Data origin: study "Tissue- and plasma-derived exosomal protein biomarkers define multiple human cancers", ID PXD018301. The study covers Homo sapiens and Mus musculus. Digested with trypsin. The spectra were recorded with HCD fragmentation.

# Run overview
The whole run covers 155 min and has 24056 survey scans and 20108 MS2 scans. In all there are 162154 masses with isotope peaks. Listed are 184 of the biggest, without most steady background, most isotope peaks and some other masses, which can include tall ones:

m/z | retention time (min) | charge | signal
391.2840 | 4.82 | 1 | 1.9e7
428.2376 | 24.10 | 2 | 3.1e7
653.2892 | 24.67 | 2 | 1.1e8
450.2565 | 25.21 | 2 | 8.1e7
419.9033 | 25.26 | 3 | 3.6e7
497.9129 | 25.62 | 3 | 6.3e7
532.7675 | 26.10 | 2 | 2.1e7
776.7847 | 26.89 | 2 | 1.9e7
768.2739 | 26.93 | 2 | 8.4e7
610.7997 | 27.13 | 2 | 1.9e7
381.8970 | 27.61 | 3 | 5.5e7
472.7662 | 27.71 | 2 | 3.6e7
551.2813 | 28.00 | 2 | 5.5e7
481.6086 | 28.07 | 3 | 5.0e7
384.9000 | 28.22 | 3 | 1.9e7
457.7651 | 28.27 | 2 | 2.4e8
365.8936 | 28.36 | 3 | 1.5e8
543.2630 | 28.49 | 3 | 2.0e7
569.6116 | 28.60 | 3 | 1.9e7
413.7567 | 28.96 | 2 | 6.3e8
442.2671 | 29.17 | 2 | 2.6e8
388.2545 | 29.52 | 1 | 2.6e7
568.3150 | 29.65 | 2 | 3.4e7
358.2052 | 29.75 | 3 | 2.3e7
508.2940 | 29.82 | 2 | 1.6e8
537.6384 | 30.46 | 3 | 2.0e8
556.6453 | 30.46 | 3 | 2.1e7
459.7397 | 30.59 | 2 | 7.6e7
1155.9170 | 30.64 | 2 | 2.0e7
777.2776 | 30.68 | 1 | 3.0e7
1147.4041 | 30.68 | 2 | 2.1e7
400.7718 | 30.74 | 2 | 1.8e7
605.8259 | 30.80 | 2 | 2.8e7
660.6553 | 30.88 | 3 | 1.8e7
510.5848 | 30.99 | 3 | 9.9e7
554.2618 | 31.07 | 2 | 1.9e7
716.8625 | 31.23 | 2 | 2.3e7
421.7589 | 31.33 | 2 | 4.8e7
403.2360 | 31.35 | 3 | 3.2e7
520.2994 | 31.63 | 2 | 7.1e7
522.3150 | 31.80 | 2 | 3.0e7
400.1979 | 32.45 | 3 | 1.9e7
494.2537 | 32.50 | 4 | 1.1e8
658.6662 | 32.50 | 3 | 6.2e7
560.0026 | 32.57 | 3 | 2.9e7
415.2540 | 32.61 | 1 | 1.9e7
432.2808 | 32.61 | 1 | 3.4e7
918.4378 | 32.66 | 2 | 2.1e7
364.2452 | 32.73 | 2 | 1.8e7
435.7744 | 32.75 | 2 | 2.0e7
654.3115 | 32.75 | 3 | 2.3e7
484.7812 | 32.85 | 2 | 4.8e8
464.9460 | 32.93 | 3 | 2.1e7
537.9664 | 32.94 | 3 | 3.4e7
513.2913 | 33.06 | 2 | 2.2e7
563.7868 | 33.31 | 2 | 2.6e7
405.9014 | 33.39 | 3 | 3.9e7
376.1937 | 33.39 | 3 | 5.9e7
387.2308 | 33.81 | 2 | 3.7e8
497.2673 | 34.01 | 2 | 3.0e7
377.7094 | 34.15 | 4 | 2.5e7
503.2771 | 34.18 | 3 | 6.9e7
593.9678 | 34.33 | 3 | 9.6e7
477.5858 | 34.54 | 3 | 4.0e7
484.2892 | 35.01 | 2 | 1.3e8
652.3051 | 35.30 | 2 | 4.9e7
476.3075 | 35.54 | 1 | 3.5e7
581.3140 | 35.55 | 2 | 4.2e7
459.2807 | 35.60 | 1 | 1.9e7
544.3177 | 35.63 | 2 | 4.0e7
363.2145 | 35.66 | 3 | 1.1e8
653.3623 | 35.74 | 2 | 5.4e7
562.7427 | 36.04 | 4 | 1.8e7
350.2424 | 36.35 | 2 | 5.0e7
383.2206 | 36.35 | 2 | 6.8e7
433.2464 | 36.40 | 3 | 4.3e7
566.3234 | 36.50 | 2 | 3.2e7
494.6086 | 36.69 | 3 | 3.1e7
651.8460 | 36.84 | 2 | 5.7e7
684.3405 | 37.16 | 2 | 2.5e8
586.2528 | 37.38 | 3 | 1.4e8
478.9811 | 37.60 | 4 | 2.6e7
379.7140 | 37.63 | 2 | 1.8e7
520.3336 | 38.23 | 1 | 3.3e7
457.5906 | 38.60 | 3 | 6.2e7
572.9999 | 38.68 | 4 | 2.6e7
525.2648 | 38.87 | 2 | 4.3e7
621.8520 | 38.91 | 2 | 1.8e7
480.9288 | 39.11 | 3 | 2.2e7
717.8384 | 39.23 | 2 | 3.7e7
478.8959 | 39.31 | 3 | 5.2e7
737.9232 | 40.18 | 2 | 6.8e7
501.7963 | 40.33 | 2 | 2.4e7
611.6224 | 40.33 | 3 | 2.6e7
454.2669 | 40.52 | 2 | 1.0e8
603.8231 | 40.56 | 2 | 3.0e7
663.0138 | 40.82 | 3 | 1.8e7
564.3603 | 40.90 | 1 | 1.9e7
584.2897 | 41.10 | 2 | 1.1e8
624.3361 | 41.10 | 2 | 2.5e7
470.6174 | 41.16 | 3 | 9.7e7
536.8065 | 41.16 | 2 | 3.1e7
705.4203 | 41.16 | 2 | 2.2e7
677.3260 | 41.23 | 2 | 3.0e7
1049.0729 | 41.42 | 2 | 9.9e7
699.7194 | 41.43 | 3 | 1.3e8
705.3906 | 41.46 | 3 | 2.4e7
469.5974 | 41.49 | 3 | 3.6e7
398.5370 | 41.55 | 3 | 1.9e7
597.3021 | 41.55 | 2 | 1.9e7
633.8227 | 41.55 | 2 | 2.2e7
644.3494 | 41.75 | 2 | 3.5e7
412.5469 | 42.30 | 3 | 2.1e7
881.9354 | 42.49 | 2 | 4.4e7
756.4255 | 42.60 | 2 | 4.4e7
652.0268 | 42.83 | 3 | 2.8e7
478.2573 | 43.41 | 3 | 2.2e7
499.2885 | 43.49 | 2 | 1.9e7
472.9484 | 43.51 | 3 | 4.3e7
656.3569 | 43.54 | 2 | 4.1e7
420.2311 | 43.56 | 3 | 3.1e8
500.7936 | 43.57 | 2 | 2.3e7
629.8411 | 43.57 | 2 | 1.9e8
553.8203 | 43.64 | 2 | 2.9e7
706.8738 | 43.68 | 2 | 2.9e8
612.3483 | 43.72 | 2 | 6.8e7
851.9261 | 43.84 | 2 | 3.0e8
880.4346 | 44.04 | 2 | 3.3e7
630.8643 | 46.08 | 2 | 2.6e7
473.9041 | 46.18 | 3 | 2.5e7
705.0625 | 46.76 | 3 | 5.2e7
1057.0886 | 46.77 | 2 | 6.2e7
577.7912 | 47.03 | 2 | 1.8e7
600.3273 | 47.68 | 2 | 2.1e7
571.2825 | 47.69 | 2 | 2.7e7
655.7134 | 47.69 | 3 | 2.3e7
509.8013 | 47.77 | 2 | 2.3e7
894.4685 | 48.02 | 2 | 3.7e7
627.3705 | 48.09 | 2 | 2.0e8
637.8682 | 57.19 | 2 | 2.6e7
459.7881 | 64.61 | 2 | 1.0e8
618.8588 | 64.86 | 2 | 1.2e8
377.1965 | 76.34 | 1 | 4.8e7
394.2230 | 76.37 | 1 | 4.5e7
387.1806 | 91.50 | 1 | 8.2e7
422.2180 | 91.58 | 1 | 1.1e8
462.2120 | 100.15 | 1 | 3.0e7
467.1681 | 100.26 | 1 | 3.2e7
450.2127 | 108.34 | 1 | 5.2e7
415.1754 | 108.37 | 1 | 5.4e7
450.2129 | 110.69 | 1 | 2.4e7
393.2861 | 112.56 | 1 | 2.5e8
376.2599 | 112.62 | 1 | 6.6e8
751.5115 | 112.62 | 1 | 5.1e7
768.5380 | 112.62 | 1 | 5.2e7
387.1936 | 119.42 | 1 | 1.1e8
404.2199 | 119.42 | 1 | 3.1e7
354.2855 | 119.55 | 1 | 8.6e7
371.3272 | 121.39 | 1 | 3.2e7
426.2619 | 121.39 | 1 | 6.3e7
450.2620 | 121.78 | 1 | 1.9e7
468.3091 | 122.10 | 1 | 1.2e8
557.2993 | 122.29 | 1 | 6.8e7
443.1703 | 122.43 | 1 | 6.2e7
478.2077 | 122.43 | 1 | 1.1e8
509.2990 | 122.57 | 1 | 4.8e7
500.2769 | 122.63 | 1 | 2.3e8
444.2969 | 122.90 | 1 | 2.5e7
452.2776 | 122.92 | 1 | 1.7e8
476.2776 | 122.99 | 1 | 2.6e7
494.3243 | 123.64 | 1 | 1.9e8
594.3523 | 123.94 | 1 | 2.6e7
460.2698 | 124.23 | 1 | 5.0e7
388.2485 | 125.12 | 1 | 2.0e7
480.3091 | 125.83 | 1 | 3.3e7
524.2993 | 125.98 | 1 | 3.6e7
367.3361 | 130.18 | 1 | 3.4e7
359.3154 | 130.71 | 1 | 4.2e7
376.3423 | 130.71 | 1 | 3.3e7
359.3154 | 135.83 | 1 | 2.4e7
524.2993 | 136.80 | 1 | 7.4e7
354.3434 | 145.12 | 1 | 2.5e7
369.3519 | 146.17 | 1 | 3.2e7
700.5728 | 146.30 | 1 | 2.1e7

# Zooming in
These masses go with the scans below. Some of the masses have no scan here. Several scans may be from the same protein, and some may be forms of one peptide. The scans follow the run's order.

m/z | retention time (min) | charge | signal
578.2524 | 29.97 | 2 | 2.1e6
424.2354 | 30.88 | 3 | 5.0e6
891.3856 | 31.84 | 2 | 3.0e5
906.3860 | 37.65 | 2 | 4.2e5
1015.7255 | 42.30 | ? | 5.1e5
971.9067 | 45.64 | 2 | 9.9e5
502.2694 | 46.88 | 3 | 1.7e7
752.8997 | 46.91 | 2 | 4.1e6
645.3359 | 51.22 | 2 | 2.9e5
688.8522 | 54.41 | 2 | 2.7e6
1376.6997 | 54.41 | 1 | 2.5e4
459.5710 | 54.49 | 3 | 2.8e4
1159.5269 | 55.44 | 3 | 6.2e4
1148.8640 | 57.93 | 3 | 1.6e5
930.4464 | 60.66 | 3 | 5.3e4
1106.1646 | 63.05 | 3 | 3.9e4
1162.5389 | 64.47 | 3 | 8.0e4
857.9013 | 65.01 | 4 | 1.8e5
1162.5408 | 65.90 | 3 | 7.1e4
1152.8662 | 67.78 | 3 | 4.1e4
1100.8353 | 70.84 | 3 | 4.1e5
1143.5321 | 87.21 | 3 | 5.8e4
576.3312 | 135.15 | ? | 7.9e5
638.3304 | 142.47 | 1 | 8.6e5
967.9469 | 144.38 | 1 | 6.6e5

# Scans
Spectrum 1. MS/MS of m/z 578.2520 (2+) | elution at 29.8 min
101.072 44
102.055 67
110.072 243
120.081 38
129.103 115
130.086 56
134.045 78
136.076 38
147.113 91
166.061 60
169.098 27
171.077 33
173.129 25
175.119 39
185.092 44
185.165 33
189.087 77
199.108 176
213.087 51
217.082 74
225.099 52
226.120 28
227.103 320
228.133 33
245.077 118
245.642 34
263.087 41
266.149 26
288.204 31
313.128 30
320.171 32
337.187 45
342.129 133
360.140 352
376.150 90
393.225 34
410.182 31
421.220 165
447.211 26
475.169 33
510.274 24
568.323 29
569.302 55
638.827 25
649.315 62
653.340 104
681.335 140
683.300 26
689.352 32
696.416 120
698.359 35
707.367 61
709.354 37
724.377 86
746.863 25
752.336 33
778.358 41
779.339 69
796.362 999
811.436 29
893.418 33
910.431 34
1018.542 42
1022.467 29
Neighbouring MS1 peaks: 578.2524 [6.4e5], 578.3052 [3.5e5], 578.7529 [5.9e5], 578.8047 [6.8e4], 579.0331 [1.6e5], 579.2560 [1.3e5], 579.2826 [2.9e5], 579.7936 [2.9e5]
Interpretation: RYTPYDPED (confidence 99%)
From: Gag-Pol polyprotein (Q1KYL9, Mus musculus)
Identified fragments: E immonium (102.055) | y1 (134.045) | Y immonium (136.076) | internal-DP-CO (185.092) | internal-TP (199.108) | internal-DP (213.087) | internal-PE (227.103) | y2-H2O (245.077) | y2 (263.087) | b2 (320.171) | y3-H2O (342.129) | y3 (360.140) | internal-PYD (376.150) | a3 (393.225) | b3 (421.220) | b7(2+) (447.211) | y4 (475.169) | a5 (653.340) | b5 (681.335) | b6-H2O (778.358) | b6-NH3 (779.339) | b6 (796.362) | b7 (893.418)

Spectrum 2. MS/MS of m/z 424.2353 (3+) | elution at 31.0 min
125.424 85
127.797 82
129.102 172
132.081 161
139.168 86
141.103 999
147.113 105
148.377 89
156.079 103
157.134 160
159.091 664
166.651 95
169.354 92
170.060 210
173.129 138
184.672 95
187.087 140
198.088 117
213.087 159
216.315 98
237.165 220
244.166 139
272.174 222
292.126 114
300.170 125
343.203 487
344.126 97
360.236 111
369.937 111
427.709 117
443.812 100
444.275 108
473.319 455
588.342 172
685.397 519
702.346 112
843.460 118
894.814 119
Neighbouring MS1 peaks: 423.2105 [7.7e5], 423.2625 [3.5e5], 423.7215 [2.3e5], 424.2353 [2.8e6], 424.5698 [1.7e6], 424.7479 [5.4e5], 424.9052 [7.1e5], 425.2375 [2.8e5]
Interpretation: IWQSAPDIGRK (confidence 99%)
From: Gag-Pol polyprotein (Q1KYL9, Mus musculus)
Identified fragments: y1-H2O (129.102) | y1 (147.113) | W immonium (159.091) | internal-PD (213.087) | y4(2+) (237.165) | a2 (272.174) | b2 (300.170) | y6(2+) (343.203) | y3 (360.236) | y4 (473.319) | y5 (588.342) | y6 (685.397) | y8 (843.460)

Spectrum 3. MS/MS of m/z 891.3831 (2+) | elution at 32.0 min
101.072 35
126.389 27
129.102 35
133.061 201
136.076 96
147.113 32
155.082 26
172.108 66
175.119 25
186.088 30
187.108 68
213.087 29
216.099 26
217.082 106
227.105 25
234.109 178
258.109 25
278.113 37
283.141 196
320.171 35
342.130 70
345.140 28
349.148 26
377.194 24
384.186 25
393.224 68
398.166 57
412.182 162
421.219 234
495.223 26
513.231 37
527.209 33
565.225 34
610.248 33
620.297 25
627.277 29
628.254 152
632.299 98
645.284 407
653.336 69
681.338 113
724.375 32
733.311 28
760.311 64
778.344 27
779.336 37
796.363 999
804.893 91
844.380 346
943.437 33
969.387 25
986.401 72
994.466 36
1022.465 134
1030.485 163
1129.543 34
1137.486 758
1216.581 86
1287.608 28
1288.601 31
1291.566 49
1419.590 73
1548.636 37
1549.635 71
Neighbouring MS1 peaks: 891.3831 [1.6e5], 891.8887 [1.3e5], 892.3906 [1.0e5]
Relative to scan 1, the neutral mass is about 626.26 Da heavier. Recurring here: that scan's b2, b3, b5 and b6. Moved by the same mass: scan 1's y1 to 760.311 (y7 here), y3 to 986.401 (y9 here).
Interpretation: RYTPYDPEDPGQETN (confidence 99%)
From: Gag-Pol polyprotein (Q1KYL9, Mus musculus)
Identified fragments: Q immonium (101.072) | y1 (133.061) | Y immonium (136.076) | internal-PG (155.082) | internal-GQ (186.088) | internal-DP (213.087) | y2-H2O (216.099) | y2-NH3 (217.082) | internal-PE (227.105) | y2 (234.109) | internal-QE (258.109) | internal-PGQ (283.141) | b2 (320.171) | internal-DPE (342.130) | y3-H2O (345.140) | a3 (393.224) | internal-DPGQ (398.166) | internal-PGQE (412.182) | b3 (421.219) | internal-PGQET (513.231) | y6-H2O (627.277) | y6-NH3 (628.254) | y6 (645.284) | a5 (653.336) | b5 (681.338) | y7 (760.311) | b6-H2O (778.344) | b6-NH3 (779.336) | b6 (796.363) | y9-NH3 (969.387) | y9 (986.401) | a8 (994.466) | b8 (1022.465) | b9 (1137.486) | b11 (1291.566) | b13 (1548.636)

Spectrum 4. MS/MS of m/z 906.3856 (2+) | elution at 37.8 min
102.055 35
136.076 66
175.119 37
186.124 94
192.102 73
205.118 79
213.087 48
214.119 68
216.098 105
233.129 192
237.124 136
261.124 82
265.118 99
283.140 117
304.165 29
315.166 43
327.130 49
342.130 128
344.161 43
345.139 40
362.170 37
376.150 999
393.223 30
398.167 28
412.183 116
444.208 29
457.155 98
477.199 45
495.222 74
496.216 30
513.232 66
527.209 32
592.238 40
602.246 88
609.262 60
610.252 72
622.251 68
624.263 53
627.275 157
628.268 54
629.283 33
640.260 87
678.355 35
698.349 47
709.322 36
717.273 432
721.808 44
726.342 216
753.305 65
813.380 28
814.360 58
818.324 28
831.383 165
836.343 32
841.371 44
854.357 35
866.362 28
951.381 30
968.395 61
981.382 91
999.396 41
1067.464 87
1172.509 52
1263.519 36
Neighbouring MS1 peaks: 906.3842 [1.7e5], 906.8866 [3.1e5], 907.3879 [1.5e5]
Interpretation: YTPYDPEDPGQETNVS (confidence 90%)
From: Gag-Pol polyprotein (Q1KYL9, Mus musculus)
Identified fragments: E immonium (102.055) | Y immonium (136.076) | y2 (205.118) | a2 (237.124) | b2 (265.118) | b3-H2O (344.161) | b3 (362.170) | b5-H2O (622.251) | b5 (640.260) | y8-H2O (813.380) | y8-NH3 (814.360) | y8 (831.383) | b7 (866.362) | b8 (981.382) | y11 (1172.509) | b11 (1263.519)

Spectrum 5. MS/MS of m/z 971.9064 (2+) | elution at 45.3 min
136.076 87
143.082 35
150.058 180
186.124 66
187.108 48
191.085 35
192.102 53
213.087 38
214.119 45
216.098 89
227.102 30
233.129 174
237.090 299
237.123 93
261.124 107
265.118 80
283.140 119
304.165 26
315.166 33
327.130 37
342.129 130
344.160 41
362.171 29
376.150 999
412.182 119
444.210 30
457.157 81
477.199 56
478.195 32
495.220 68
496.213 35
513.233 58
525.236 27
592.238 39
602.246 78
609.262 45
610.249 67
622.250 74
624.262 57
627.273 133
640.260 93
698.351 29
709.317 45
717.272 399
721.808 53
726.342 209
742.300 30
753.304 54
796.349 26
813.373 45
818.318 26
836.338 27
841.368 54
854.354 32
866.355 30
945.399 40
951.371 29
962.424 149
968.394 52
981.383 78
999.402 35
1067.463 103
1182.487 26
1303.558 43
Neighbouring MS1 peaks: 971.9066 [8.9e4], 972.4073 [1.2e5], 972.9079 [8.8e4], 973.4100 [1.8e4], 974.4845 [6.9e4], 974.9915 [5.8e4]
Relative to scan 4, this peptide measures about 131.04 Da heavier. The peaks in common include that scan's b2, b3, b5, b7 and b8. Shifted by that mass: scan 4's y8 to 962.424 (y9 here), y11 to 1303.558 (y12 here).
Interpretation: YTPYDPEDPGQETNVSM (confidence 99%)
From: Gag-Pol polyprotein (Q1KYL9, Mus musculus)
Identified fragments: Y immonium (136.076) | y1 (150.058) | y2 (237.090) | a2 (237.123) | b2 (265.118) | internal-PGQ (283.140) | internal-TNV (315.166) | internal-DPE (342.129) | b3-H2O (344.160) | b3 (362.171) | internal-PYD (376.150) | internal-PGQE (412.182) | internal-ETNV (444.210) | internal-DPED (457.157) | internal-TPYD (477.199) | internal-PGQET (513.233) | b4 (525.236) | internal-PYDPE (602.246) | b5-H2O (622.250) | internal-PEDPGQ (624.262) | internal-PGQETN (627.273) | b5 (640.260) | internal-PYDPED (717.272) | b7 (866.355) | y9-NH3 (945.399) | y9 (962.424) | b8 (981.383) | y12 (1303.558)

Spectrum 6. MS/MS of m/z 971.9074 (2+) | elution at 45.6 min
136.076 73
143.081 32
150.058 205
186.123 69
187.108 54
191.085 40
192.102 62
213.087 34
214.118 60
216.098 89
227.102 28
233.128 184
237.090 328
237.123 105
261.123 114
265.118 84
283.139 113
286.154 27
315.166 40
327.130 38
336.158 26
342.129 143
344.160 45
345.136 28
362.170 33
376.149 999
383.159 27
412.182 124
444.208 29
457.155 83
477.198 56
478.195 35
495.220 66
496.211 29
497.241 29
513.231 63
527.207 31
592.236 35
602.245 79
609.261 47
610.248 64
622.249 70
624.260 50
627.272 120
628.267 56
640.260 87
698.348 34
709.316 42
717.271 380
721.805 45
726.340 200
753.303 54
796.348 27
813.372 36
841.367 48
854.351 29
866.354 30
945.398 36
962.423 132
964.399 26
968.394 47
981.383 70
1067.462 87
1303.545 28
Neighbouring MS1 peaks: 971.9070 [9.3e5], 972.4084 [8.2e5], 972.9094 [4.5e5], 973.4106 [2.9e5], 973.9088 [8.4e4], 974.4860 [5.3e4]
Same precursor as scan 5 and at about the same time. The peaks in common include scan 5's b3, b5, b7, b8, y1, y2, y9 and y12.
Interpretation: YTPYDPEDPGQETNVSM (confidence 99%)
From: Gag-Pol polyprotein (Q1KYL9, Mus musculus)
Identified fragments: Y immonium (136.076) | y1 (150.058) | y2 (237.090) | a2 (237.123) | b2 (265.118) | internal-PGQ (283.139) | internal-TNV (315.166) | y3 (336.158) | internal-DPE (342.129) | b3-H2O (344.160) | b3 (362.170) | internal-PYD (376.149) | internal-PGQE (412.182) | internal-ETNV (444.208) | internal-DPED (457.155) | internal-TPYD (477.198) | internal-PGQET (513.231) | internal-PYDPE (602.245) | b5-H2O (622.249) | internal-PEDPGQ (624.260) | internal-PGQETN (627.272) | b5 (640.260) | internal-PYDPED (717.271) | b7 (866.354) | y9-NH3 (945.398) | y9 (962.423) | b8 (981.383) | y12 (1303.545)

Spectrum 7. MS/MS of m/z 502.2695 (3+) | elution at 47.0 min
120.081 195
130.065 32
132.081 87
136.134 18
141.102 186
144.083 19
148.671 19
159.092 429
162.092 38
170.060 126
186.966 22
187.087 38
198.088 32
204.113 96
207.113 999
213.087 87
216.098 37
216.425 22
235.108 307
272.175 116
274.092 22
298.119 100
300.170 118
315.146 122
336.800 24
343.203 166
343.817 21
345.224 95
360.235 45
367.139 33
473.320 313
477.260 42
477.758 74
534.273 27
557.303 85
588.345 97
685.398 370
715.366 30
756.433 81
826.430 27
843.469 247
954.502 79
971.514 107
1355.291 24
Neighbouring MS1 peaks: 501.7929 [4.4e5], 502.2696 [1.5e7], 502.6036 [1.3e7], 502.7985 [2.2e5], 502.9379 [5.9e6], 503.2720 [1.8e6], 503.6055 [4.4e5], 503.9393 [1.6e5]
Against scan 2, this peptide measures about 234.10 Da heavier. The peaks in common include that scan's y3, y4, y5, y6, y6(2+) and y8. Moved by the same mass: that scan's b2 to 534.273 (b4 here).
Interpretation: SFIWQSAPDIGRK (confidence 99%)
From: Gag-Pol polyprotein (Q1KYL9, Mus musculus)
Identified fragments: F immonium (120.081) | W immonium (159.092) | internal-QS-H2O (198.088) | a2 (207.113) | internal-PD (213.087) | internal-QS (216.098) | b2 (235.108) | internal-IW-CO (272.175) | internal-IW (300.170) | internal-WQ (315.146) | y6(2+) (343.203) | y3 (360.235) | y4 (473.320) | y9-H2O(2+) (477.260) | y9-NH3(2+) (477.758) | b4 (534.273) | y5 (588.345) | y6 (685.398) | y7 (756.433) | y8 (843.469) | y9-NH3 (954.502)

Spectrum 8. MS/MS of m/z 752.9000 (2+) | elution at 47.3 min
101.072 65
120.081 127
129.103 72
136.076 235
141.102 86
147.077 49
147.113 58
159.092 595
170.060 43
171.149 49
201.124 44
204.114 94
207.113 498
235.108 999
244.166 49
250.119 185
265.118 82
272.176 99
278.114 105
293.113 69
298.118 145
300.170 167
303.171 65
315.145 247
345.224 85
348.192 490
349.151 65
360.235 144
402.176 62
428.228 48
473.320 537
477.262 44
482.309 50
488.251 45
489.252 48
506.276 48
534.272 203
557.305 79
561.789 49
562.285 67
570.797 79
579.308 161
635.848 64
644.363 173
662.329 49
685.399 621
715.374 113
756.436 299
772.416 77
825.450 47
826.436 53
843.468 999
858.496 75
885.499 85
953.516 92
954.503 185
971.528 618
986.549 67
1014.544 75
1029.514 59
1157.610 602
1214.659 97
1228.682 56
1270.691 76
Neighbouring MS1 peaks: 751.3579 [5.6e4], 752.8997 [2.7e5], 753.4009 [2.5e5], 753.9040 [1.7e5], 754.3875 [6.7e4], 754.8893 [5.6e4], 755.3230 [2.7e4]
The same neutral mass as scan 7, in a different charge state and at about the same time. Recurring here: scan 7's b2, b4, y3, y4, y6, y7 and y8.
Interpretation: SFIWQSAPDIGRK (confidence 99%)
From: Gag-Pol polyprotein (Q1KYL9, Mus musculus)
Identified fragments: Q immonium (101.072) | F immonium (120.081) | y1-H2O (129.103) | y1 (147.113) | W immonium (159.092) | a2 (207.113) | b2 (235.108) | internal-IW-CO (272.176) | internal-IW (300.170) | internal-WQ (315.145) | b3 (348.192) | y3 (360.235) | internal-WQS (402.176) | internal-IWQ (428.228) | y4 (473.320) | y9-H2O(2+) (477.262) | a4 (506.276) | b4 (534.272) | y10-NH3(2+) (570.797) | y10(2+) (579.308) | y11(2+) (635.848) | b5 (662.329) | y6 (685.399) | y7 (756.436) | y8-NH3 (826.436) | y8 (843.468) | y9-H2O (953.516) | y9-NH3 (954.503) | y9 (971.528) | y10 (1157.610) | y11 (1270.691)

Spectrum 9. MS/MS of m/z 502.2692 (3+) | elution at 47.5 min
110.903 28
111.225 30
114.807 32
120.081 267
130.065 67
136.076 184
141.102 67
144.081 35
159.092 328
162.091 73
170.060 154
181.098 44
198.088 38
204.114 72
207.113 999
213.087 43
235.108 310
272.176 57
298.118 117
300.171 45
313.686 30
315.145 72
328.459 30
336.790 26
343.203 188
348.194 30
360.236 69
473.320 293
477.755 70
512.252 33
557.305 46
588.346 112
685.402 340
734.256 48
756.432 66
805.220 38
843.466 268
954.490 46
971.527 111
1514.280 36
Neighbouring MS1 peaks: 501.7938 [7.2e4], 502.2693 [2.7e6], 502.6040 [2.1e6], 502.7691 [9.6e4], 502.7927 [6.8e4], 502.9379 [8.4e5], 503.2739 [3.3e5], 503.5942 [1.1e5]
The same neutral mass as scan 8, in a different charge state and at about the same time. Recurring here: that scan's b2, b3, y3, y4, y6, y7, y8 and y9.
Interpretation: SFIWQSAPDIGRK (confidence 99%)
From: Gag-Pol polyprotein (Q1KYL9, Mus musculus)
Identified fragments: F immonium (120.081) | W immonium (159.092) | a2 (207.113) | internal-PD (213.087) | b2 (235.108) | internal-IW-CO (272.176) | internal-IW (300.171) | internal-WQ (315.145) | y6(2+) (343.203) | b3 (348.194) | y3 (360.236) | y4 (473.320) | y9-NH3(2+) (477.755) | y5 (588.346) | y6 (685.402) | y7 (756.432) | y8 (843.466) | y9-NH3 (954.490) | y9 (971.527)

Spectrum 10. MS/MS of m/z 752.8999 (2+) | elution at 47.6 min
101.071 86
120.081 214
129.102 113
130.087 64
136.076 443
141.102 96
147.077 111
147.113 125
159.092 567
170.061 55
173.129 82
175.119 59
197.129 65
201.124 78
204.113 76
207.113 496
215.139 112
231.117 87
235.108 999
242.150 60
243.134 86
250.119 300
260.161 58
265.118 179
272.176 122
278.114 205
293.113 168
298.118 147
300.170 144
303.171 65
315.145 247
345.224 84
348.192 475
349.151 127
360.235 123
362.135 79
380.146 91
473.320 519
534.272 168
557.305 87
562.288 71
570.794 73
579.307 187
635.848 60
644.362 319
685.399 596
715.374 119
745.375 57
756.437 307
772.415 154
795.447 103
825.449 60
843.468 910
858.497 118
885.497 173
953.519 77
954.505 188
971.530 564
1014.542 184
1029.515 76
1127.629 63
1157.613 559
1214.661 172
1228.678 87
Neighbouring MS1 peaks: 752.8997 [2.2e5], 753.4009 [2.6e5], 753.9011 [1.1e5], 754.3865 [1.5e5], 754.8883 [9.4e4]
The same precursor as scan 8 and at about the same time. Recurring here: that scan's y4, y6, y7, y8, y9, y10, y10(2+) and y11(2+).
Interpretation: SFIWQSAPDIGRK (confidence 99%)
From: Gag-Pol polyprotein (Q1KYL9, Mus musculus)
Identified fragments: Q immonium (101.071) | F immonium (120.081) | y1-H2O (129.102) | y1-NH3 (130.087) | y1 (147.113) | W immonium (159.092) | a2 (207.113) | b2 (235.108) | internal-IW-CO (272.176) | internal-IW (300.170) | internal-WQ (315.145) | b3 (348.192) | y3 (360.235) | y4 (473.320) | b4 (534.272) | y10-NH3(2+) (570.794) | y10(2+) (579.307) | y11(2+) (635.848) | y6 (685.399) | y7 (756.437) | y8 (843.468) | y9-H2O (953.519) | y9-NH3 (954.505) | y9 (971.530) | y10 (1157.613)

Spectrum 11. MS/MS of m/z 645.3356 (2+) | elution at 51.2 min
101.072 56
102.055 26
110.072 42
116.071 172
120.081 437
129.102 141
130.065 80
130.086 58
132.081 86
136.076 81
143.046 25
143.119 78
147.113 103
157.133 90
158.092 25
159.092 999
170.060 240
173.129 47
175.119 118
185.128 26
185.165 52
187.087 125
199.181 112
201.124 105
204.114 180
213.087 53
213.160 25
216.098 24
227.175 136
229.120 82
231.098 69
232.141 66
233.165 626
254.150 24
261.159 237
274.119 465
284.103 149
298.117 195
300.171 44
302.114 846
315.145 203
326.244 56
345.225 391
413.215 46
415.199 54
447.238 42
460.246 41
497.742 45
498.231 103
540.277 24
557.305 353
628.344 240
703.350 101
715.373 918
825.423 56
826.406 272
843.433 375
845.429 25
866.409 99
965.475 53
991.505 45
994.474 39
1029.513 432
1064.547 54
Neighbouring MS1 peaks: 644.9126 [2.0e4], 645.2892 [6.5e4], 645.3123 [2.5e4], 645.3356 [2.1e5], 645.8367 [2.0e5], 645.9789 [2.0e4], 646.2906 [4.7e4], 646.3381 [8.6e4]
Interpretation: FIWQSAPDIGR (confidence 99%)
From: Gag-Pol polyprotein (Q1KYL9, Mus musculus)
Identified fragments: Q immonium (101.072) | F immonium (120.081) | y1-NH3 (158.092) | W immonium (159.092) | y1 (175.119) | internal-DI-CO (201.124) | internal-PD (213.087) | internal-QS (216.098) | internal-DI (229.120) | y2 (232.141) | a2 (233.165) | b2 (261.159) | internal-IW (300.171) | internal-WQ (315.145) | y3 (345.225) | y8-H2O(2+) (413.215) | b3 (447.238) | y5-NH3 (540.277) | y5 (557.305) | y6 (628.344) | y7 (715.373) | y8-H2O (825.423) | y8-NH3 (826.406) | y8 (843.433) | y9 (1029.513)

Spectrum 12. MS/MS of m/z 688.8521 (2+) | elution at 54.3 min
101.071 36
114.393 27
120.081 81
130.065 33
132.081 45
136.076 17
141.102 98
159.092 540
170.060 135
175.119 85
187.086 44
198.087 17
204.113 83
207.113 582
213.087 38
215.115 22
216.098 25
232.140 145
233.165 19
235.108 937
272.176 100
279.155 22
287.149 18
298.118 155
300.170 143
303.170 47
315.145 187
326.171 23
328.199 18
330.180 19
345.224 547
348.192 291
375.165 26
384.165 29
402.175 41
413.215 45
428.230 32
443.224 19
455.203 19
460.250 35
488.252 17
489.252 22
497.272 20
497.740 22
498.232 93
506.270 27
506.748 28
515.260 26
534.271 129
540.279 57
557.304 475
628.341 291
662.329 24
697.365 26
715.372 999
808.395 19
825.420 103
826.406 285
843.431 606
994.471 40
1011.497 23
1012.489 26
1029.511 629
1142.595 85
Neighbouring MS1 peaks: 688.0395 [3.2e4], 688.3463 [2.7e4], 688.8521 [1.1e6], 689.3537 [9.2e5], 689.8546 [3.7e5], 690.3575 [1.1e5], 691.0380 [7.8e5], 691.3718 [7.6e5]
Compared with scan 11, this peptide measures about 87.03 Da heavier. The peaks in common include scan 11's y1, y2, y3, y5, y6, y7, y8 and y9. Shifted by that mass: that scan's b2 to 348.192 (b3 here), b3 to 534.271 (b4 here).
Interpretation: SFIWQSAPDIGR (confidence 99%)
From: Gag-Pol polyprotein (Q1KYL9, Mus musculus)
Identified fragments: Q immonium (101.071) | F immonium (120.081) | W immonium (159.092) | y1 (175.119) | internal-QS-H2O (198.087) | a2 (207.113) | internal-PD (213.087) | y2-NH3 (215.115) | internal-QS (216.098) | y2 (232.140) | b2 (235.108) | internal-IW-CO (272.176) | internal-WQ-CO (287.149) | internal-IW (300.170) | internal-WQ (315.145) | internal-PDI (326.171) | y3-NH3 (328.199) | b3-H2O (330.180) | y3 (345.224) | b3 (348.192) | internal-WQS-H2O (384.165) | internal-WQS (402.175) | y8-H2O(2+) (413.215) | internal-IWQ (428.230) | y4-NH3 (443.224) | y4 (460.250) | y9-NH3(2+) (506.748) | y9(2+) (515.260) | b4 (534.271) | y5-NH3 (540.279) | y5 (557.304) | y6 (628.341) | b5 (662.329) | y7-H2O (697.365) | y7 (715.372) | y8-H2O (825.420) | y8-NH3 (826.406) | y8 (843.431) | y9-H2O (1011.497) | y9-NH3 (1012.489) | y9 (1029.511) | y10 (1142.595)

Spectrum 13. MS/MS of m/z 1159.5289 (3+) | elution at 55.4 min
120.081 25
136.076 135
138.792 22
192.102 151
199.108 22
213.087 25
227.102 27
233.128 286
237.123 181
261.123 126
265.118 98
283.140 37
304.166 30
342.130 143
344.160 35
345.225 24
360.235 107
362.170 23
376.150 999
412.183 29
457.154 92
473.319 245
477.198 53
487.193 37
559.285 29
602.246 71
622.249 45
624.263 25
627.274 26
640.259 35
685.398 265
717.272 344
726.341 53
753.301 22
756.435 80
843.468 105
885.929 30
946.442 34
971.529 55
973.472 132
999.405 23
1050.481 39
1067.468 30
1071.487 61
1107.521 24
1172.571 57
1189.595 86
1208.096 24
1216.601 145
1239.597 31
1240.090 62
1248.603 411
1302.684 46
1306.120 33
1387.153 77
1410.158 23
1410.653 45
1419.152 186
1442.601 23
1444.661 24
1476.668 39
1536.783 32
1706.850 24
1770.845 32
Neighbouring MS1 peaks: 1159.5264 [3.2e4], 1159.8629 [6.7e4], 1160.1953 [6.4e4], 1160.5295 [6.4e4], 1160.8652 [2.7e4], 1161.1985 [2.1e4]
Against scan 6, this peptide measures about 1533.76 Da heavier. The peaks in common include scan 6's b2, b3 and b5. Moved by the same mass: that scan's y2 to 1770.845 (y15 here).
Interpretation: YTPYDPEDPGQETNVSM(ox)SFIW(diox)QSAPDIGRK (confidence 90%)
From: Gag-Pol polyprotein (Q1KYL9, Mus musculus)
Identified fragments: F immonium (120.081) | Y immonium (136.076) | internal-TP (199.108) | internal-DP (213.087) | internal-PE (227.102) | internal-PY-CO (233.128) | a2 (237.123) | internal-PY (261.123) | b2 (265.118) | internal-PGQ (283.140) | internal-DPE (342.130) | b3-H2O (344.160) | y3 (360.235) | b3 (362.170) | internal-PYD (376.150) | internal-PGQE (412.183) | internal-DPED (457.154) | y4 (473.319) | internal-TPYD (477.198) | internal-PYDPE (602.246) | b5-H2O (622.249) | internal-PEDPGQ (624.263) | internal-PGQETN (627.274) | b5 (640.259) | y6 (685.398) | internal-PYDPED (717.272) | y7 (756.435) | y8 (843.468) | y15(2+) (885.929) | y9 (971.529) | y28(3+) (1071.487) | y19(2+) (1107.521) | y10-NH3 (1172.571) | y10 (1189.595) | y22-CH4SO(2+) (1216.601) | y22-H2O(2+) (1239.597) | y22-NH3(2+) (1240.090) | y22(2+) (1248.603) | y11 (1302.684) | y25-CH4SO(2+) (1387.153) | y25-H2O(2+) (1410.158) | y25-NH3(2+) (1410.653) | y25(2+) (1419.152) | y26-CH4SO(2+) (1444.661) | y26(2+) (1476.668) | y13 (1536.783) | y15-CH4SO (1706.850) | y15 (1770.845)

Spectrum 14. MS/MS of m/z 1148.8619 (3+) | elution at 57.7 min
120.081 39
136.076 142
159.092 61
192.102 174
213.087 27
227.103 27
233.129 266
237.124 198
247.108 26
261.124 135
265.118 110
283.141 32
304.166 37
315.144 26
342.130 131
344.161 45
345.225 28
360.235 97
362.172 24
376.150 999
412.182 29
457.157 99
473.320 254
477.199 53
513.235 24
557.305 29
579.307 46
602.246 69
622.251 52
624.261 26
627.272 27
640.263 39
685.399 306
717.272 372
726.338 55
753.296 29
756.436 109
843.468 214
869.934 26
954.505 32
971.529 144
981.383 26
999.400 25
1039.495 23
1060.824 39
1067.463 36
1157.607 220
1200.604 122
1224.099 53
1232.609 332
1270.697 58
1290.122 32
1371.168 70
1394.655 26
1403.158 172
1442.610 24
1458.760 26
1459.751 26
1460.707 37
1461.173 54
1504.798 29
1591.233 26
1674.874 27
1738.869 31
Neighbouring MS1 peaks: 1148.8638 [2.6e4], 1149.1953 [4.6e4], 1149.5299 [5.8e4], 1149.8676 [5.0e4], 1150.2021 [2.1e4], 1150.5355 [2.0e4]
Against scan 13, the neutral mass is about 32.00 Da lighter. The peaks in common include that scan's b3, b5, y3, y4, y6, y7, y8 and y9. Moved by the same mass, divided by the ion's charge: that scan's y10 to 1157.607, y11 to 1270.697, y13 to 1504.798, y15 to 1738.869, y15(2+) to 869.934.
Interpretation: YTPYDPEDPGQETNVSM(ox)SFIWQSAPDIGRK (confidence 99%)
From: Gag-Pol polyprotein (Q1KYL9, Mus musculus)
Identified fragments: F immonium (120.081) | Y immonium (136.076) | W immonium (159.092) | internal-DP (213.087) | internal-PE (227.103) | internal-PY-CO (233.129) | a2 (237.124) | b2-H2O (247.108) | internal-PY (261.124) | b2 (265.118) | internal-PGQ (283.141) | internal-WQ (315.144) | internal-DPE (342.130) | b3-H2O (344.161) | y3 (360.235) | b3 (362.172) | internal-PYD (376.150) | internal-PGQE (412.182) | internal-DPED (457.157) | y4 (473.320) | internal-TPYD (477.199) | internal-PGQET (513.235) | y10(2+) (579.307) | internal-PYDPE (602.246) | b5-H2O (622.251) | internal-PEDPGQ (624.261) | internal-PGQETN (627.272) | b5 (640.263) | y6 (685.399) | internal-PYDPED (717.272) | y7 (756.436) | y8 (843.468) | y15(2+) (869.934) | y9-NH3 (954.505) | y9 (971.529) | b8 (981.383) | y28(3+) (1060.824) | y10 (1157.607) | y22-CH4SO(2+) (1200.604) | y22(2+) (1232.609) | y11 (1270.697) | y23(2+) (1290.122) | y25-CH4SO(2+) (1371.168) | y25-NH3(2+) (1394.655) | y25(2+) (1403.158) | y13 (1504.798) | y15 (1738.869)

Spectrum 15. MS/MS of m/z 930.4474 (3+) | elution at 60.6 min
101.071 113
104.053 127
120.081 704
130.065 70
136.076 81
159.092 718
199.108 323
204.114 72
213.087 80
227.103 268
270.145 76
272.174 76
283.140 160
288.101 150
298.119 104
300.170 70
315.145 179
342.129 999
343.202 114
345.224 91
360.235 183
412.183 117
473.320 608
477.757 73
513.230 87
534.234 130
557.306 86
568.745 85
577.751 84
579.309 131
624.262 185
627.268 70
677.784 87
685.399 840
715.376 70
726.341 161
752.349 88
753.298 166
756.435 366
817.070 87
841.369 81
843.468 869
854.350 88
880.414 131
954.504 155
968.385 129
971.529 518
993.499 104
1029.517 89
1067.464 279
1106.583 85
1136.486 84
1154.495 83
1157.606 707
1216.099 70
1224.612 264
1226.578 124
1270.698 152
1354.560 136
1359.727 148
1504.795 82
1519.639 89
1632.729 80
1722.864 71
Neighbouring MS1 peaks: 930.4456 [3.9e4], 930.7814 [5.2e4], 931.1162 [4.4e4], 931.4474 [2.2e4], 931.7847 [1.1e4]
Against scan 7, the neutral mass is about 1284.53 Da heavier. The peaks in common include that scan's y3, y4, y6, y6(2+), y7 and y8. Shifted by that mass: scan 7's b2 to 1519.639 (b14 here).
Interpretation: PEDPGQETNVSMSFIWQSAPDIGRK (confidence 99%)
From: Gag-Pol polyprotein (Q1KYL9, Mus musculus)
Identified fragments: Q immonium (101.071) | M immonium (104.053) | F immonium (120.081) | W immonium (159.092) | a2 (199.108) | internal-DP (213.087) | b2 (227.103) | internal-IW-CO (272.174) | internal-PGQ (283.140) | internal-IW (300.170) | internal-WQ (315.145) | b3 (342.129) | y6(2+) (343.202) | y3 (360.235) | internal-PGQE (412.183) | y4 (473.320) | y9-NH3(2+) (477.757) | internal-PGQET (513.230) | y10(2+) (579.309) | b6 (624.262) | y6 (685.399) | b7 (753.298) | y7 (756.435) | y8 (843.468) | b8 (854.350) | y9-NH3 (954.504) | y9 (971.529) | b10 (1067.464) | b11-H2O (1136.486) | b11 (1154.495) | y10 (1157.606) | y22-NH3(2+) (1216.099) | y22(2+) (1224.612) | y11 (1270.698) | b13-H2O (1354.560) | y13 (1504.795) | b14 (1519.639) | b15 (1632.729) | y15 (1722.864)

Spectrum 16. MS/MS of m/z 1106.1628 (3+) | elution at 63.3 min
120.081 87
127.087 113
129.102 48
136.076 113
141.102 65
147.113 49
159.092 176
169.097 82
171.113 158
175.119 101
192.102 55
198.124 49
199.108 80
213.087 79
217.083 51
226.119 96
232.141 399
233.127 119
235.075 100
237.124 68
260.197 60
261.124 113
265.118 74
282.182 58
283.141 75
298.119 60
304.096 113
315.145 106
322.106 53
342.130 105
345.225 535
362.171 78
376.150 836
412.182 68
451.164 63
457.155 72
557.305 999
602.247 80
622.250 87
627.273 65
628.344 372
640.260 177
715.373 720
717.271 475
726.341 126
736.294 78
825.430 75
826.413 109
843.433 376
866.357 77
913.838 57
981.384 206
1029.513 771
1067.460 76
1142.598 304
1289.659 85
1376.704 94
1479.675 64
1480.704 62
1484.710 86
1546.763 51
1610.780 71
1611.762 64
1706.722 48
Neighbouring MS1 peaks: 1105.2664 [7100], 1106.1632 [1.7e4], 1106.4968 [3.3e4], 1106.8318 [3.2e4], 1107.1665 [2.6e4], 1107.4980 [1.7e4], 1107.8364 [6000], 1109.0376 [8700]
Compared with scan 14, this peptide measures about 128.10 Da lighter. The peaks in common include scan 14's b2, b3, b5 and b8. Moved by the same mass: scan 14's y3 to 232.141 (y2 here), y4 to 345.225 (y3 here), y6 to 557.305 (y5 here), y7 to 628.344 (y6 here), y8 to 715.373 (y7 here).
Interpretation: YTPYDPEDPGQETNVSM(ox)SFIWQSAPDIGR (confidence 99%)
From: Gag-Pol polyprotein (Q1KYL9, Mus musculus)
Identified fragments: F immonium (120.081) | Y immonium (136.076) | internal-AP-CO (141.102) | W immonium (159.092) | internal-AP (169.097) | internal-IG (171.113) | y1 (175.119) | internal-TP (199.108) | internal-DP (213.087) | y2 (232.141) | internal-PY-CO (233.127) | internal-SM(ox) (235.075) | a2 (237.124) | internal-PY (261.124) | b2 (265.118) | internal-PGQ (283.141) | internal-SM(ox)S-H2O (304.096) | internal-WQ (315.145) | internal-SM(ox)S (322.106) | internal-DPE (342.130) | y3 (345.225) | b3 (362.171) | internal-PYD (376.150) | internal-PGQE (412.182) | internal-DPED (457.155) | y5 (557.305) | internal-PYDPE (602.247) | b5-H2O (622.250) | internal-PGQETN (627.273) | y6 (628.344) | b5 (640.260) | y7 (715.373) | internal-PYDPED (717.271) | y8-NH3 (826.413) | y8 (843.433) | b7 (866.357) | b8 (981.384) | y9 (1029.513) | y10 (1142.598) | y11 (1289.659) | y12 (1376.704) | y14-CH4SO (1546.763) | b15 (1706.722)

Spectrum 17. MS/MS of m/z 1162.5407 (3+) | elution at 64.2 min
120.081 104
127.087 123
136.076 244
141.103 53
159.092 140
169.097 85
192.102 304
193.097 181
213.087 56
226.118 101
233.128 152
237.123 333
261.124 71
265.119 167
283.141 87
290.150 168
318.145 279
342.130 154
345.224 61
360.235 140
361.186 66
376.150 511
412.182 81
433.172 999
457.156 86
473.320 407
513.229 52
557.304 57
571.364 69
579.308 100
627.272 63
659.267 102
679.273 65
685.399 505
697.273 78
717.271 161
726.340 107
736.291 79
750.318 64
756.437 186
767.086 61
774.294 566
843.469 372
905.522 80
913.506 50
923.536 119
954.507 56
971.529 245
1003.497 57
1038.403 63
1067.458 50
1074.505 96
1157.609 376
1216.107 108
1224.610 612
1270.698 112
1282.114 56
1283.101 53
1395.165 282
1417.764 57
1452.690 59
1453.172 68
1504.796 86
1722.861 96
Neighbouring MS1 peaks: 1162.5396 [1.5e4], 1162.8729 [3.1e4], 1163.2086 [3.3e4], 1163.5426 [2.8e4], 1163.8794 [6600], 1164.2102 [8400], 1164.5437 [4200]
Interpretation: YTPYD(cam)PEDPGQETNVSMSFIWQSAPDIGRK (confidence 45%); or (cam)-YTPYDPEDPGQETNVSMSFIWQSAPDIGRK (confidence 5%)
From: Gag-Pol polyprotein (Q1KYL9, Mus musculus), if the peptide is right
Identified fragments (first sequence): F immonium (120.081) | Y immonium (136.076) | internal-AP-CO (141.103) | W immonium (159.092) | internal-AP (169.097) | internal-DP (213.087) | internal-PY-CO (233.128) | a2 (237.123) | internal-PY (261.124) | b2 (265.119) | internal-PGQ (283.141) | internal-PED (342.130) | y3 (360.235) | internal-PGQE (412.182) | internal-PYD(cam) (433.172) | y4 (473.320) | internal-PGQET (513.229) | y10(2+) (579.308) | internal-PGQETN (627.272) | internal-PYD(cam)PE (659.267) | b5-H2O (679.273) | y6 (685.399) | y7 (756.437) | internal-PYD(cam)PED (774.294) | y8 (843.469) | y9-NH3 (954.507) | y9 (971.529) | b8 (1038.403) | y28(3+) (1074.505) | y10 (1157.609) | y22(2+) (1224.610) | y11 (1270.698) | y23(2+) (1282.114) | y25(2+) (1395.165) | y12 (1417.764) | y13 (1504.796) | y15 (1722.861)

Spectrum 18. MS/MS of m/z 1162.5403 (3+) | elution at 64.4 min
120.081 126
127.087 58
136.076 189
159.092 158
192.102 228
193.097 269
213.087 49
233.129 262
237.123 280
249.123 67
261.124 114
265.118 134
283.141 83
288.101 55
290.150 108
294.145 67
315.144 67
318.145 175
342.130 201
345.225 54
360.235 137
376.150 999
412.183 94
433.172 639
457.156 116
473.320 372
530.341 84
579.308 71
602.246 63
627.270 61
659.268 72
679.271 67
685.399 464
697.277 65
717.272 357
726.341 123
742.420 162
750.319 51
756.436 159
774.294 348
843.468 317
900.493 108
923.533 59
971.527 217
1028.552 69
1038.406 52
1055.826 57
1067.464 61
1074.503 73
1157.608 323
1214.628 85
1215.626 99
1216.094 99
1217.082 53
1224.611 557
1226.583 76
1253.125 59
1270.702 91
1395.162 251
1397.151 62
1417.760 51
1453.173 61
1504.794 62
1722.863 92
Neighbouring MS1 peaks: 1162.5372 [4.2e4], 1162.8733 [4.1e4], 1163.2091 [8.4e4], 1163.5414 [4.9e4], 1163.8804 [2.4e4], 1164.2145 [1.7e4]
Interpretation: YTPYD(cam)PEDPGQETNVSMSFIWQSAPDIGRK (confidence 30%)
From: Gag-Pol polyprotein (Q1KYL9, Mus musculus), if the peptide is right
Identified fragments: F immonium (120.081) | Y immonium (136.076) | W immonium (159.092) | internal-DP (213.087) | internal-PY-CO (233.129) | a2 (237.123) | internal-PY (261.124) | b2 (265.118) | internal-PGQ (283.141) | internal-WQ (315.144) | internal-PED (342.130) | y3 (360.235) | internal-PGQE (412.183) | internal-PYD(cam) (433.172) | y4 (473.320) | y10(2+) (579.308) | internal-PGQETN (627.270) | internal-PYD(cam)PE (659.268) | b5-H2O (679.271) | y6 (685.399) | b5 (697.277) | y7 (756.436) | internal-PYD(cam)PED (774.294) | y8 (843.468) | y9 (971.527) | b8 (1038.406) | y28(3+) (1074.503) | y10 (1157.608) | y22-NH3(2+) (1216.094) | y22(2+) (1224.611) | y11 (1270.702) | y25(2+) (1395.162) | y12 (1417.760) | y13 (1504.794) | y15 (1722.863)

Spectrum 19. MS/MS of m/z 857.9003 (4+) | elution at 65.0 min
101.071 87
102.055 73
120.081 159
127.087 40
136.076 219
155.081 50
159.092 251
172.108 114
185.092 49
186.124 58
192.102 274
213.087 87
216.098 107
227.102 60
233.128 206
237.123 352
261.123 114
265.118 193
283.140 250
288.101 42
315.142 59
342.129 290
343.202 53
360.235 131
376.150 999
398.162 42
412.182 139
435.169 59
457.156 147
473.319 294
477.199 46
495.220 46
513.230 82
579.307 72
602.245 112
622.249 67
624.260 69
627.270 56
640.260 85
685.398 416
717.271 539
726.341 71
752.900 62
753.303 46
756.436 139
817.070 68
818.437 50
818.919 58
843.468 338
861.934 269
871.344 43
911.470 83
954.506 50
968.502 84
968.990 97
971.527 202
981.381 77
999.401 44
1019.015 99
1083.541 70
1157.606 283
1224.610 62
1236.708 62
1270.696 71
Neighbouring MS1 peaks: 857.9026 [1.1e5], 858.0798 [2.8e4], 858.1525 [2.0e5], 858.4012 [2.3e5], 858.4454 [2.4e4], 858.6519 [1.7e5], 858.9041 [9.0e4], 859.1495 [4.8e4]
Relative to scan 14, the neutral mass is about 15.99 Da lighter. Shared peaks include scan 14's y4, y6, y7, y8, y9, y10, y10(2+) and y11. Moved by the same mass, divided by the ion's charge: that scan's y15(2+) to 861.934, y22(2+) to 1224.610.
Interpretation: YTPYDPEDPGQETNVSMSFIWQSAPDIGRK (confidence 99%)
From: Gag-Pol polyprotein (Q1KYL9, Mus musculus)
Identified fragments: Q immonium (101.071) | E immonium (102.055) | F immonium (120.081) | internal-PG-CO (127.087) | Y immonium (136.076) | internal-PG (155.081) | W immonium (159.092) | y3-NH3(2+) (172.108) | internal-DP-CO (185.092) | internal-DP (213.087) | internal-TN (216.098) | internal-PE (227.102) | internal-PY-CO (233.128) | a2 (237.123) | internal-PY (261.123) | b2 (265.118) | internal-PGQ (283.140) | internal-DPE (342.129) | y6(2+) (343.202) | y3 (360.235) | internal-PYD (376.150) | internal-PGQE (412.182) | internal-DPED (457.156) | y4 (473.319) | internal-TPYD (477.199) | internal-PGQET (513.230) | y10(2+) (579.307) | internal-PYDPE (602.245) | b5-H2O (622.249) | internal-PEDPGQ (624.260) | internal-PGQETN (627.270) | b5 (640.260) | y6 (685.398) | internal-PYDPED (717.271) | y13(2+) (752.900) | y7 (756.436) | y8 (843.468) | y15(2+) (861.934) | y16(2+) (911.470) | y9-NH3 (954.506) | y9 (971.527) | b8 (981.381) | y18(2+) (1019.015) | y19(2+) (1083.541) | y10 (1157.606) | y22(2+) (1224.610) | y11 (1270.696)

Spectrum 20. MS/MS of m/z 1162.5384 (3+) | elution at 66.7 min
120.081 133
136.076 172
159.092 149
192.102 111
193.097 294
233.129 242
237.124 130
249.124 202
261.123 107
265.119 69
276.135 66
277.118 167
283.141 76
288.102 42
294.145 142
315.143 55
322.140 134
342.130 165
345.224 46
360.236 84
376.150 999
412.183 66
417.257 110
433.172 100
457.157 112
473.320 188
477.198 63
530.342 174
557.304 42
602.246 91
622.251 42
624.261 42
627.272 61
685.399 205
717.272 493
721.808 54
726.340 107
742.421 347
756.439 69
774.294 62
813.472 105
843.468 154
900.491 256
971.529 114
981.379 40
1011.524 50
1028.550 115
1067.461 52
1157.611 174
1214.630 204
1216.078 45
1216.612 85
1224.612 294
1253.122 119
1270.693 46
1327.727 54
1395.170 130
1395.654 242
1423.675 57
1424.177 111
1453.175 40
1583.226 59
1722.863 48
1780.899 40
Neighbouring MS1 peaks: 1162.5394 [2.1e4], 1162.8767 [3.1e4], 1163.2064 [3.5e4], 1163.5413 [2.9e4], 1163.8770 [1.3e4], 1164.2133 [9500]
Interpretation: unknown

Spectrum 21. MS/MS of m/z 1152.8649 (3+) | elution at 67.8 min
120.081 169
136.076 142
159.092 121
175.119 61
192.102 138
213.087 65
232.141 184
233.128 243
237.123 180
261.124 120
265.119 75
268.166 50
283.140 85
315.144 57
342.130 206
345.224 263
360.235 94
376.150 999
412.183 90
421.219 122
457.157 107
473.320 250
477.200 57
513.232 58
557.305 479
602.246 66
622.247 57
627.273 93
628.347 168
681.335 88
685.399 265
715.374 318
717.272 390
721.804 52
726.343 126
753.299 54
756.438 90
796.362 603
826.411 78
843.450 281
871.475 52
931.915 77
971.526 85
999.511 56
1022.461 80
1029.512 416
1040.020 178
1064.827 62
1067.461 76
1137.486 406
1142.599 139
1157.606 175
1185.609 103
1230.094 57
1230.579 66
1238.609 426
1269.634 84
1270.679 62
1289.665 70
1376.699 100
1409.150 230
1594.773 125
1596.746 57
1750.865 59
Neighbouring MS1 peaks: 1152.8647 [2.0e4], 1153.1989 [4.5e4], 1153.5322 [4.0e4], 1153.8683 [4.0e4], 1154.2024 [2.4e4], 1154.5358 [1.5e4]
Against scan 3, the neutral mass is about 1674.82 Da heavier. The peaks in common include scan 3's b3, b5, b6, b8 and b9.
Interpretation: RYTPYDPEDPGQETNVSMSFIWQSAPDIGR (confidence 99%)
From: Gag-Pol polyprotein (Q1KYL9, Mus musculus)
Identified fragments: F immonium (120.081) | Y immonium (136.076) | W immonium (159.092) | y1 (175.119) | internal-DP (213.087) | y2 (232.141) | internal-PY-CO (233.128) | internal-YT-CO (237.123) | internal-PY (261.124) | internal-YT (265.119) | internal-PGQ (283.140) | internal-WQ (315.144) | internal-DPE (342.130) | y3 (345.224) | internal-PYD (376.150) | internal-PGQE (412.183) | b3 (421.219) | internal-DPED (457.157) | internal-TPYD (477.200) | internal-PGQET (513.232) | y5 (557.305) | internal-PYDPE (602.246) | internal-PGQETN (627.273) | y6 (628.347) | b5 (681.335) | y7 (715.374) | internal-PYDPED (717.272) | b6 (796.362) | y8-NH3 (826.411) | b16(2+) (931.915) | b8 (1022.461) | y9 (1029.512) | b9 (1137.486) | y10 (1142.599) | y11 (1289.665) | y12 (1376.699) | y14 (1594.773)

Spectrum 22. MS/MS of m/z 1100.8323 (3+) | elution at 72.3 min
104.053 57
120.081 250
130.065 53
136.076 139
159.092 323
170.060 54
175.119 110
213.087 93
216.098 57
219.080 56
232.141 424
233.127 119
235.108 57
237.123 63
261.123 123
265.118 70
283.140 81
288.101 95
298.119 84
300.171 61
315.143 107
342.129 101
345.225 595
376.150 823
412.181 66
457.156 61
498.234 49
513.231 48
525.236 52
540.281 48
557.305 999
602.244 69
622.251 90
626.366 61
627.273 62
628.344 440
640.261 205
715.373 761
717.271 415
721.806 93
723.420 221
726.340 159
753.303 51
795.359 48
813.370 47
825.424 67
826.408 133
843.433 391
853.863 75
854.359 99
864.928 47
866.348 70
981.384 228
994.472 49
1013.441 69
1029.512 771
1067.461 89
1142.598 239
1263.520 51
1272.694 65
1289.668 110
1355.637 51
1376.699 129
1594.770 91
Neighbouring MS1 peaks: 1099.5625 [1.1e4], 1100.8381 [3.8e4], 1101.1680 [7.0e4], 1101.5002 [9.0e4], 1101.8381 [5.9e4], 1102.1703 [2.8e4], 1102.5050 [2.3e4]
Relative to scan 16, the neutral mass is about 15.99 Da lighter. Recurring here: scan 16's y5, y6, y7, y8, y9, y10, y11 and y12.
Interpretation: YTPYDPEDPGQETNVSMSFIWQSAPDIGR (confidence 99%)
From: Gag-Pol polyprotein (Q1KYL9, Mus musculus)
Identified fragments: M immonium (104.053) | F immonium (120.081) | Y immonium (136.076) | W immonium (159.092) | y1 (175.119) | internal-DP (213.087) | internal-TN (216.098) | internal-SM (219.080) | y2 (232.141) | internal-PY-CO (233.127) | internal-SF (235.108) | a2 (237.123) | internal-PY (261.123) | b2 (265.118) | internal-PGQ (283.140) | internal-IW (300.171) | internal-WQ (315.143) | internal-DPE (342.129) | y3 (345.225) | internal-PYD (376.150) | internal-PGQE (412.181) | internal-DPED (457.156) | internal-PGQET (513.231) | b4 (525.236) | y5-NH3 (540.281) | y5 (557.305) | internal-PYDPE (602.244) | b5-H2O (622.251) | internal-PGQETN (627.273) | y6 (628.344) | b5 (640.261) | y7 (715.373) | internal-PYDPED (717.271) | y8-H2O (825.424) | y8-NH3 (826.408) | y8 (843.433) | b8 (981.384) | y9 (1029.512) | y10 (1142.598) | b11 (1263.520) | y11 (1289.668) | y12 (1376.699) | y14 (1594.770)

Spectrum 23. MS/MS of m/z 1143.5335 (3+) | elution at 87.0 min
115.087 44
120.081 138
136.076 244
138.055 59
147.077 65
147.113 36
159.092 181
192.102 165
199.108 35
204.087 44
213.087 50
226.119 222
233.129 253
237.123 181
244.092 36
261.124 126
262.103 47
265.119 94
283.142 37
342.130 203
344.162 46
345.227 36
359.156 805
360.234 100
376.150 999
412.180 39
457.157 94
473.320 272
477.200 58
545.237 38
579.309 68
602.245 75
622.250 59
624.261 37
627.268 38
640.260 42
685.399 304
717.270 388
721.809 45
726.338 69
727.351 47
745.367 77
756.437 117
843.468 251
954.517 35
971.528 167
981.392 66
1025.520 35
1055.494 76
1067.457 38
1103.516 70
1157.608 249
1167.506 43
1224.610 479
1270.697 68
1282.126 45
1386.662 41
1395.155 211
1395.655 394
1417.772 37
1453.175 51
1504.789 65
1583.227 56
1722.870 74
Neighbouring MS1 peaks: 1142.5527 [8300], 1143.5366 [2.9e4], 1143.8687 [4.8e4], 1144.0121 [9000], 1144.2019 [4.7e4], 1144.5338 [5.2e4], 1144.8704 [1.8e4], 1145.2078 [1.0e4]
Same neutral mass as scan 19, at another charge, but 22 min later. Recurring here: scan 19's y6, y7, y8, y9, y10, y10(2+), y11 and y22(2+).
Interpretation: YTPYDPEDPGQETNVSMSFIWQSAPDIGRK (confidence 99%)
From: Gag-Pol polyprotein (Q1KYL9, Mus musculus)
Identified fragments: F immonium (120.081) | Y immonium (136.076) | y1 (147.113) | W immonium (159.092) | internal-TP (199.108) | internal-DP (213.087) | internal-PY-CO (233.129) | a2 (237.123) | internal-PY (261.124) | b2 (265.119) | internal-PGQ (283.142) | internal-DPE (342.130) | b3-H2O (344.162) | internal-QET (359.156) | y3 (360.234) | internal-PYD (376.150) | internal-PGQE (412.180) | internal-DPED (457.157) | y4 (473.320) | internal-TPYD (477.200) | y10(2+) (579.309) | internal-PYDPE (602.245) | b5-H2O (622.250) | internal-PEDPGQ (624.261) | b5 (640.260) | y6 (685.399) | internal-PYDPED (717.270) | y7 (756.437) | y8 (843.468) | y9 (971.528) | b8 (981.392) | y28(3+) (1055.494) | y10 (1157.608) | y22(2+) (1224.610) | y11 (1270.697) | y23(2+) (1282.126) | y25-NH3(2+) (1386.662) | y25(2+) (1395.155) | y25(2+) iso1 (1395.655) | y12 (1417.772) | y13 (1504.789) | y15 (1722.870)

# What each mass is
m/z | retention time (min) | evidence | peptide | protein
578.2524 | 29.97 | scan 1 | RYTPYDPED | Gag-Pol polyprotein (Q1KYL9)
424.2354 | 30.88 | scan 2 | IWQSAPDIGRK | Gag-Pol polyprotein (Q1KYL9)
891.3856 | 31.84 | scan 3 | RYTPYDPEDPGQETN | Gag-Pol polyprotein (Q1KYL9)
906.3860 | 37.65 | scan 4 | YTPYDPEDPGQETNVS | Gag-Pol polyprotein (Q1KYL9)
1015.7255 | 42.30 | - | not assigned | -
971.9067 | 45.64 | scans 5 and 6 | YTPYDPEDPGQETNVSM | Gag-Pol polyprotein (Q1KYL9)
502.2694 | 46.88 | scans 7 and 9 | SFIWQSAPDIGRK | Gag-Pol polyprotein (Q1KYL9)
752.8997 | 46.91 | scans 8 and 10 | SFIWQSAPDIGRK | Gag-Pol polyprotein (Q1KYL9)
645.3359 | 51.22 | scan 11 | FIWQSAPDIGR | Gag-Pol polyprotein (Q1KYL9)
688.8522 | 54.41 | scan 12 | SFIWQSAPDIGR | Gag-Pol polyprotein (Q1KYL9)
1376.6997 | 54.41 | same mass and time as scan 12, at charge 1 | SFIWQSAPDIGR | Gag-Pol polyprotein (Q1KYL9)
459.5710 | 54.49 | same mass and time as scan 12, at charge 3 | SFIWQSAPDIGR | Gag-Pol polyprotein (Q1KYL9)
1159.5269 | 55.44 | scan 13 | YTPYDPEDPGQETNVSM(ox)SFIW(diox)QSAPDIGRK | Gag-Pol polyprotein (Q1KYL9)
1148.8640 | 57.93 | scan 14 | YTPYDPEDPGQETNVSM(ox)SFIWQSAPDIGRK | Gag-Pol polyprotein (Q1KYL9)
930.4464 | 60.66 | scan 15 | PEDPGQETNVSMSFIWQSAPDIGRK | Gag-Pol polyprotein (Q1KYL9)
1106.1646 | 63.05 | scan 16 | YTPYDPEDPGQETNVSM(ox)SFIWQSAPDIGR | Gag-Pol polyprotein (Q1KYL9)
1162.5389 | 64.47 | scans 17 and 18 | YTPYD(cam)PEDPGQETNVSMSFIWQSAPDIGRK (only a guess) | Gag-Pol polyprotein (Q1KYL9), if the peptide is right
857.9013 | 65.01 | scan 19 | YTPYDPEDPGQETNVSMSFIWQSAPDIGRK | Gag-Pol polyprotein (Q1KYL9)
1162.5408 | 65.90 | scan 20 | not assigned | -
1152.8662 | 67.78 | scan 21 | RYTPYDPEDPGQETNVSMSFIWQSAPDIGR | Gag-Pol polyprotein (Q1KYL9)
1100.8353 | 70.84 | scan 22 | YTPYDPEDPGQETNVSMSFIWQSAPDIGR | Gag-Pol polyprotein (Q1KYL9)
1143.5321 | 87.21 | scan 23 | YTPYDPEDPGQETNVSMSFIWQSAPDIGRK | Gag-Pol polyprotein (Q1KYL9)
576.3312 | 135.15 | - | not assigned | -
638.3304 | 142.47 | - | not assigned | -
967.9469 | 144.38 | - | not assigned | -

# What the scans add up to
- Scans 1, 2, 3, 4, 5, 6, 7, 8, 9, 10, 11, 12, 13, 14, 15, 16, 19, 21, 22 and 23: 12 peptides of Gag-Pol polyprotein (Q1KYL9, Mus musculus). These scans cover residues 377-407 of its 1734 residues. Scans 17 and 18 may belong here too.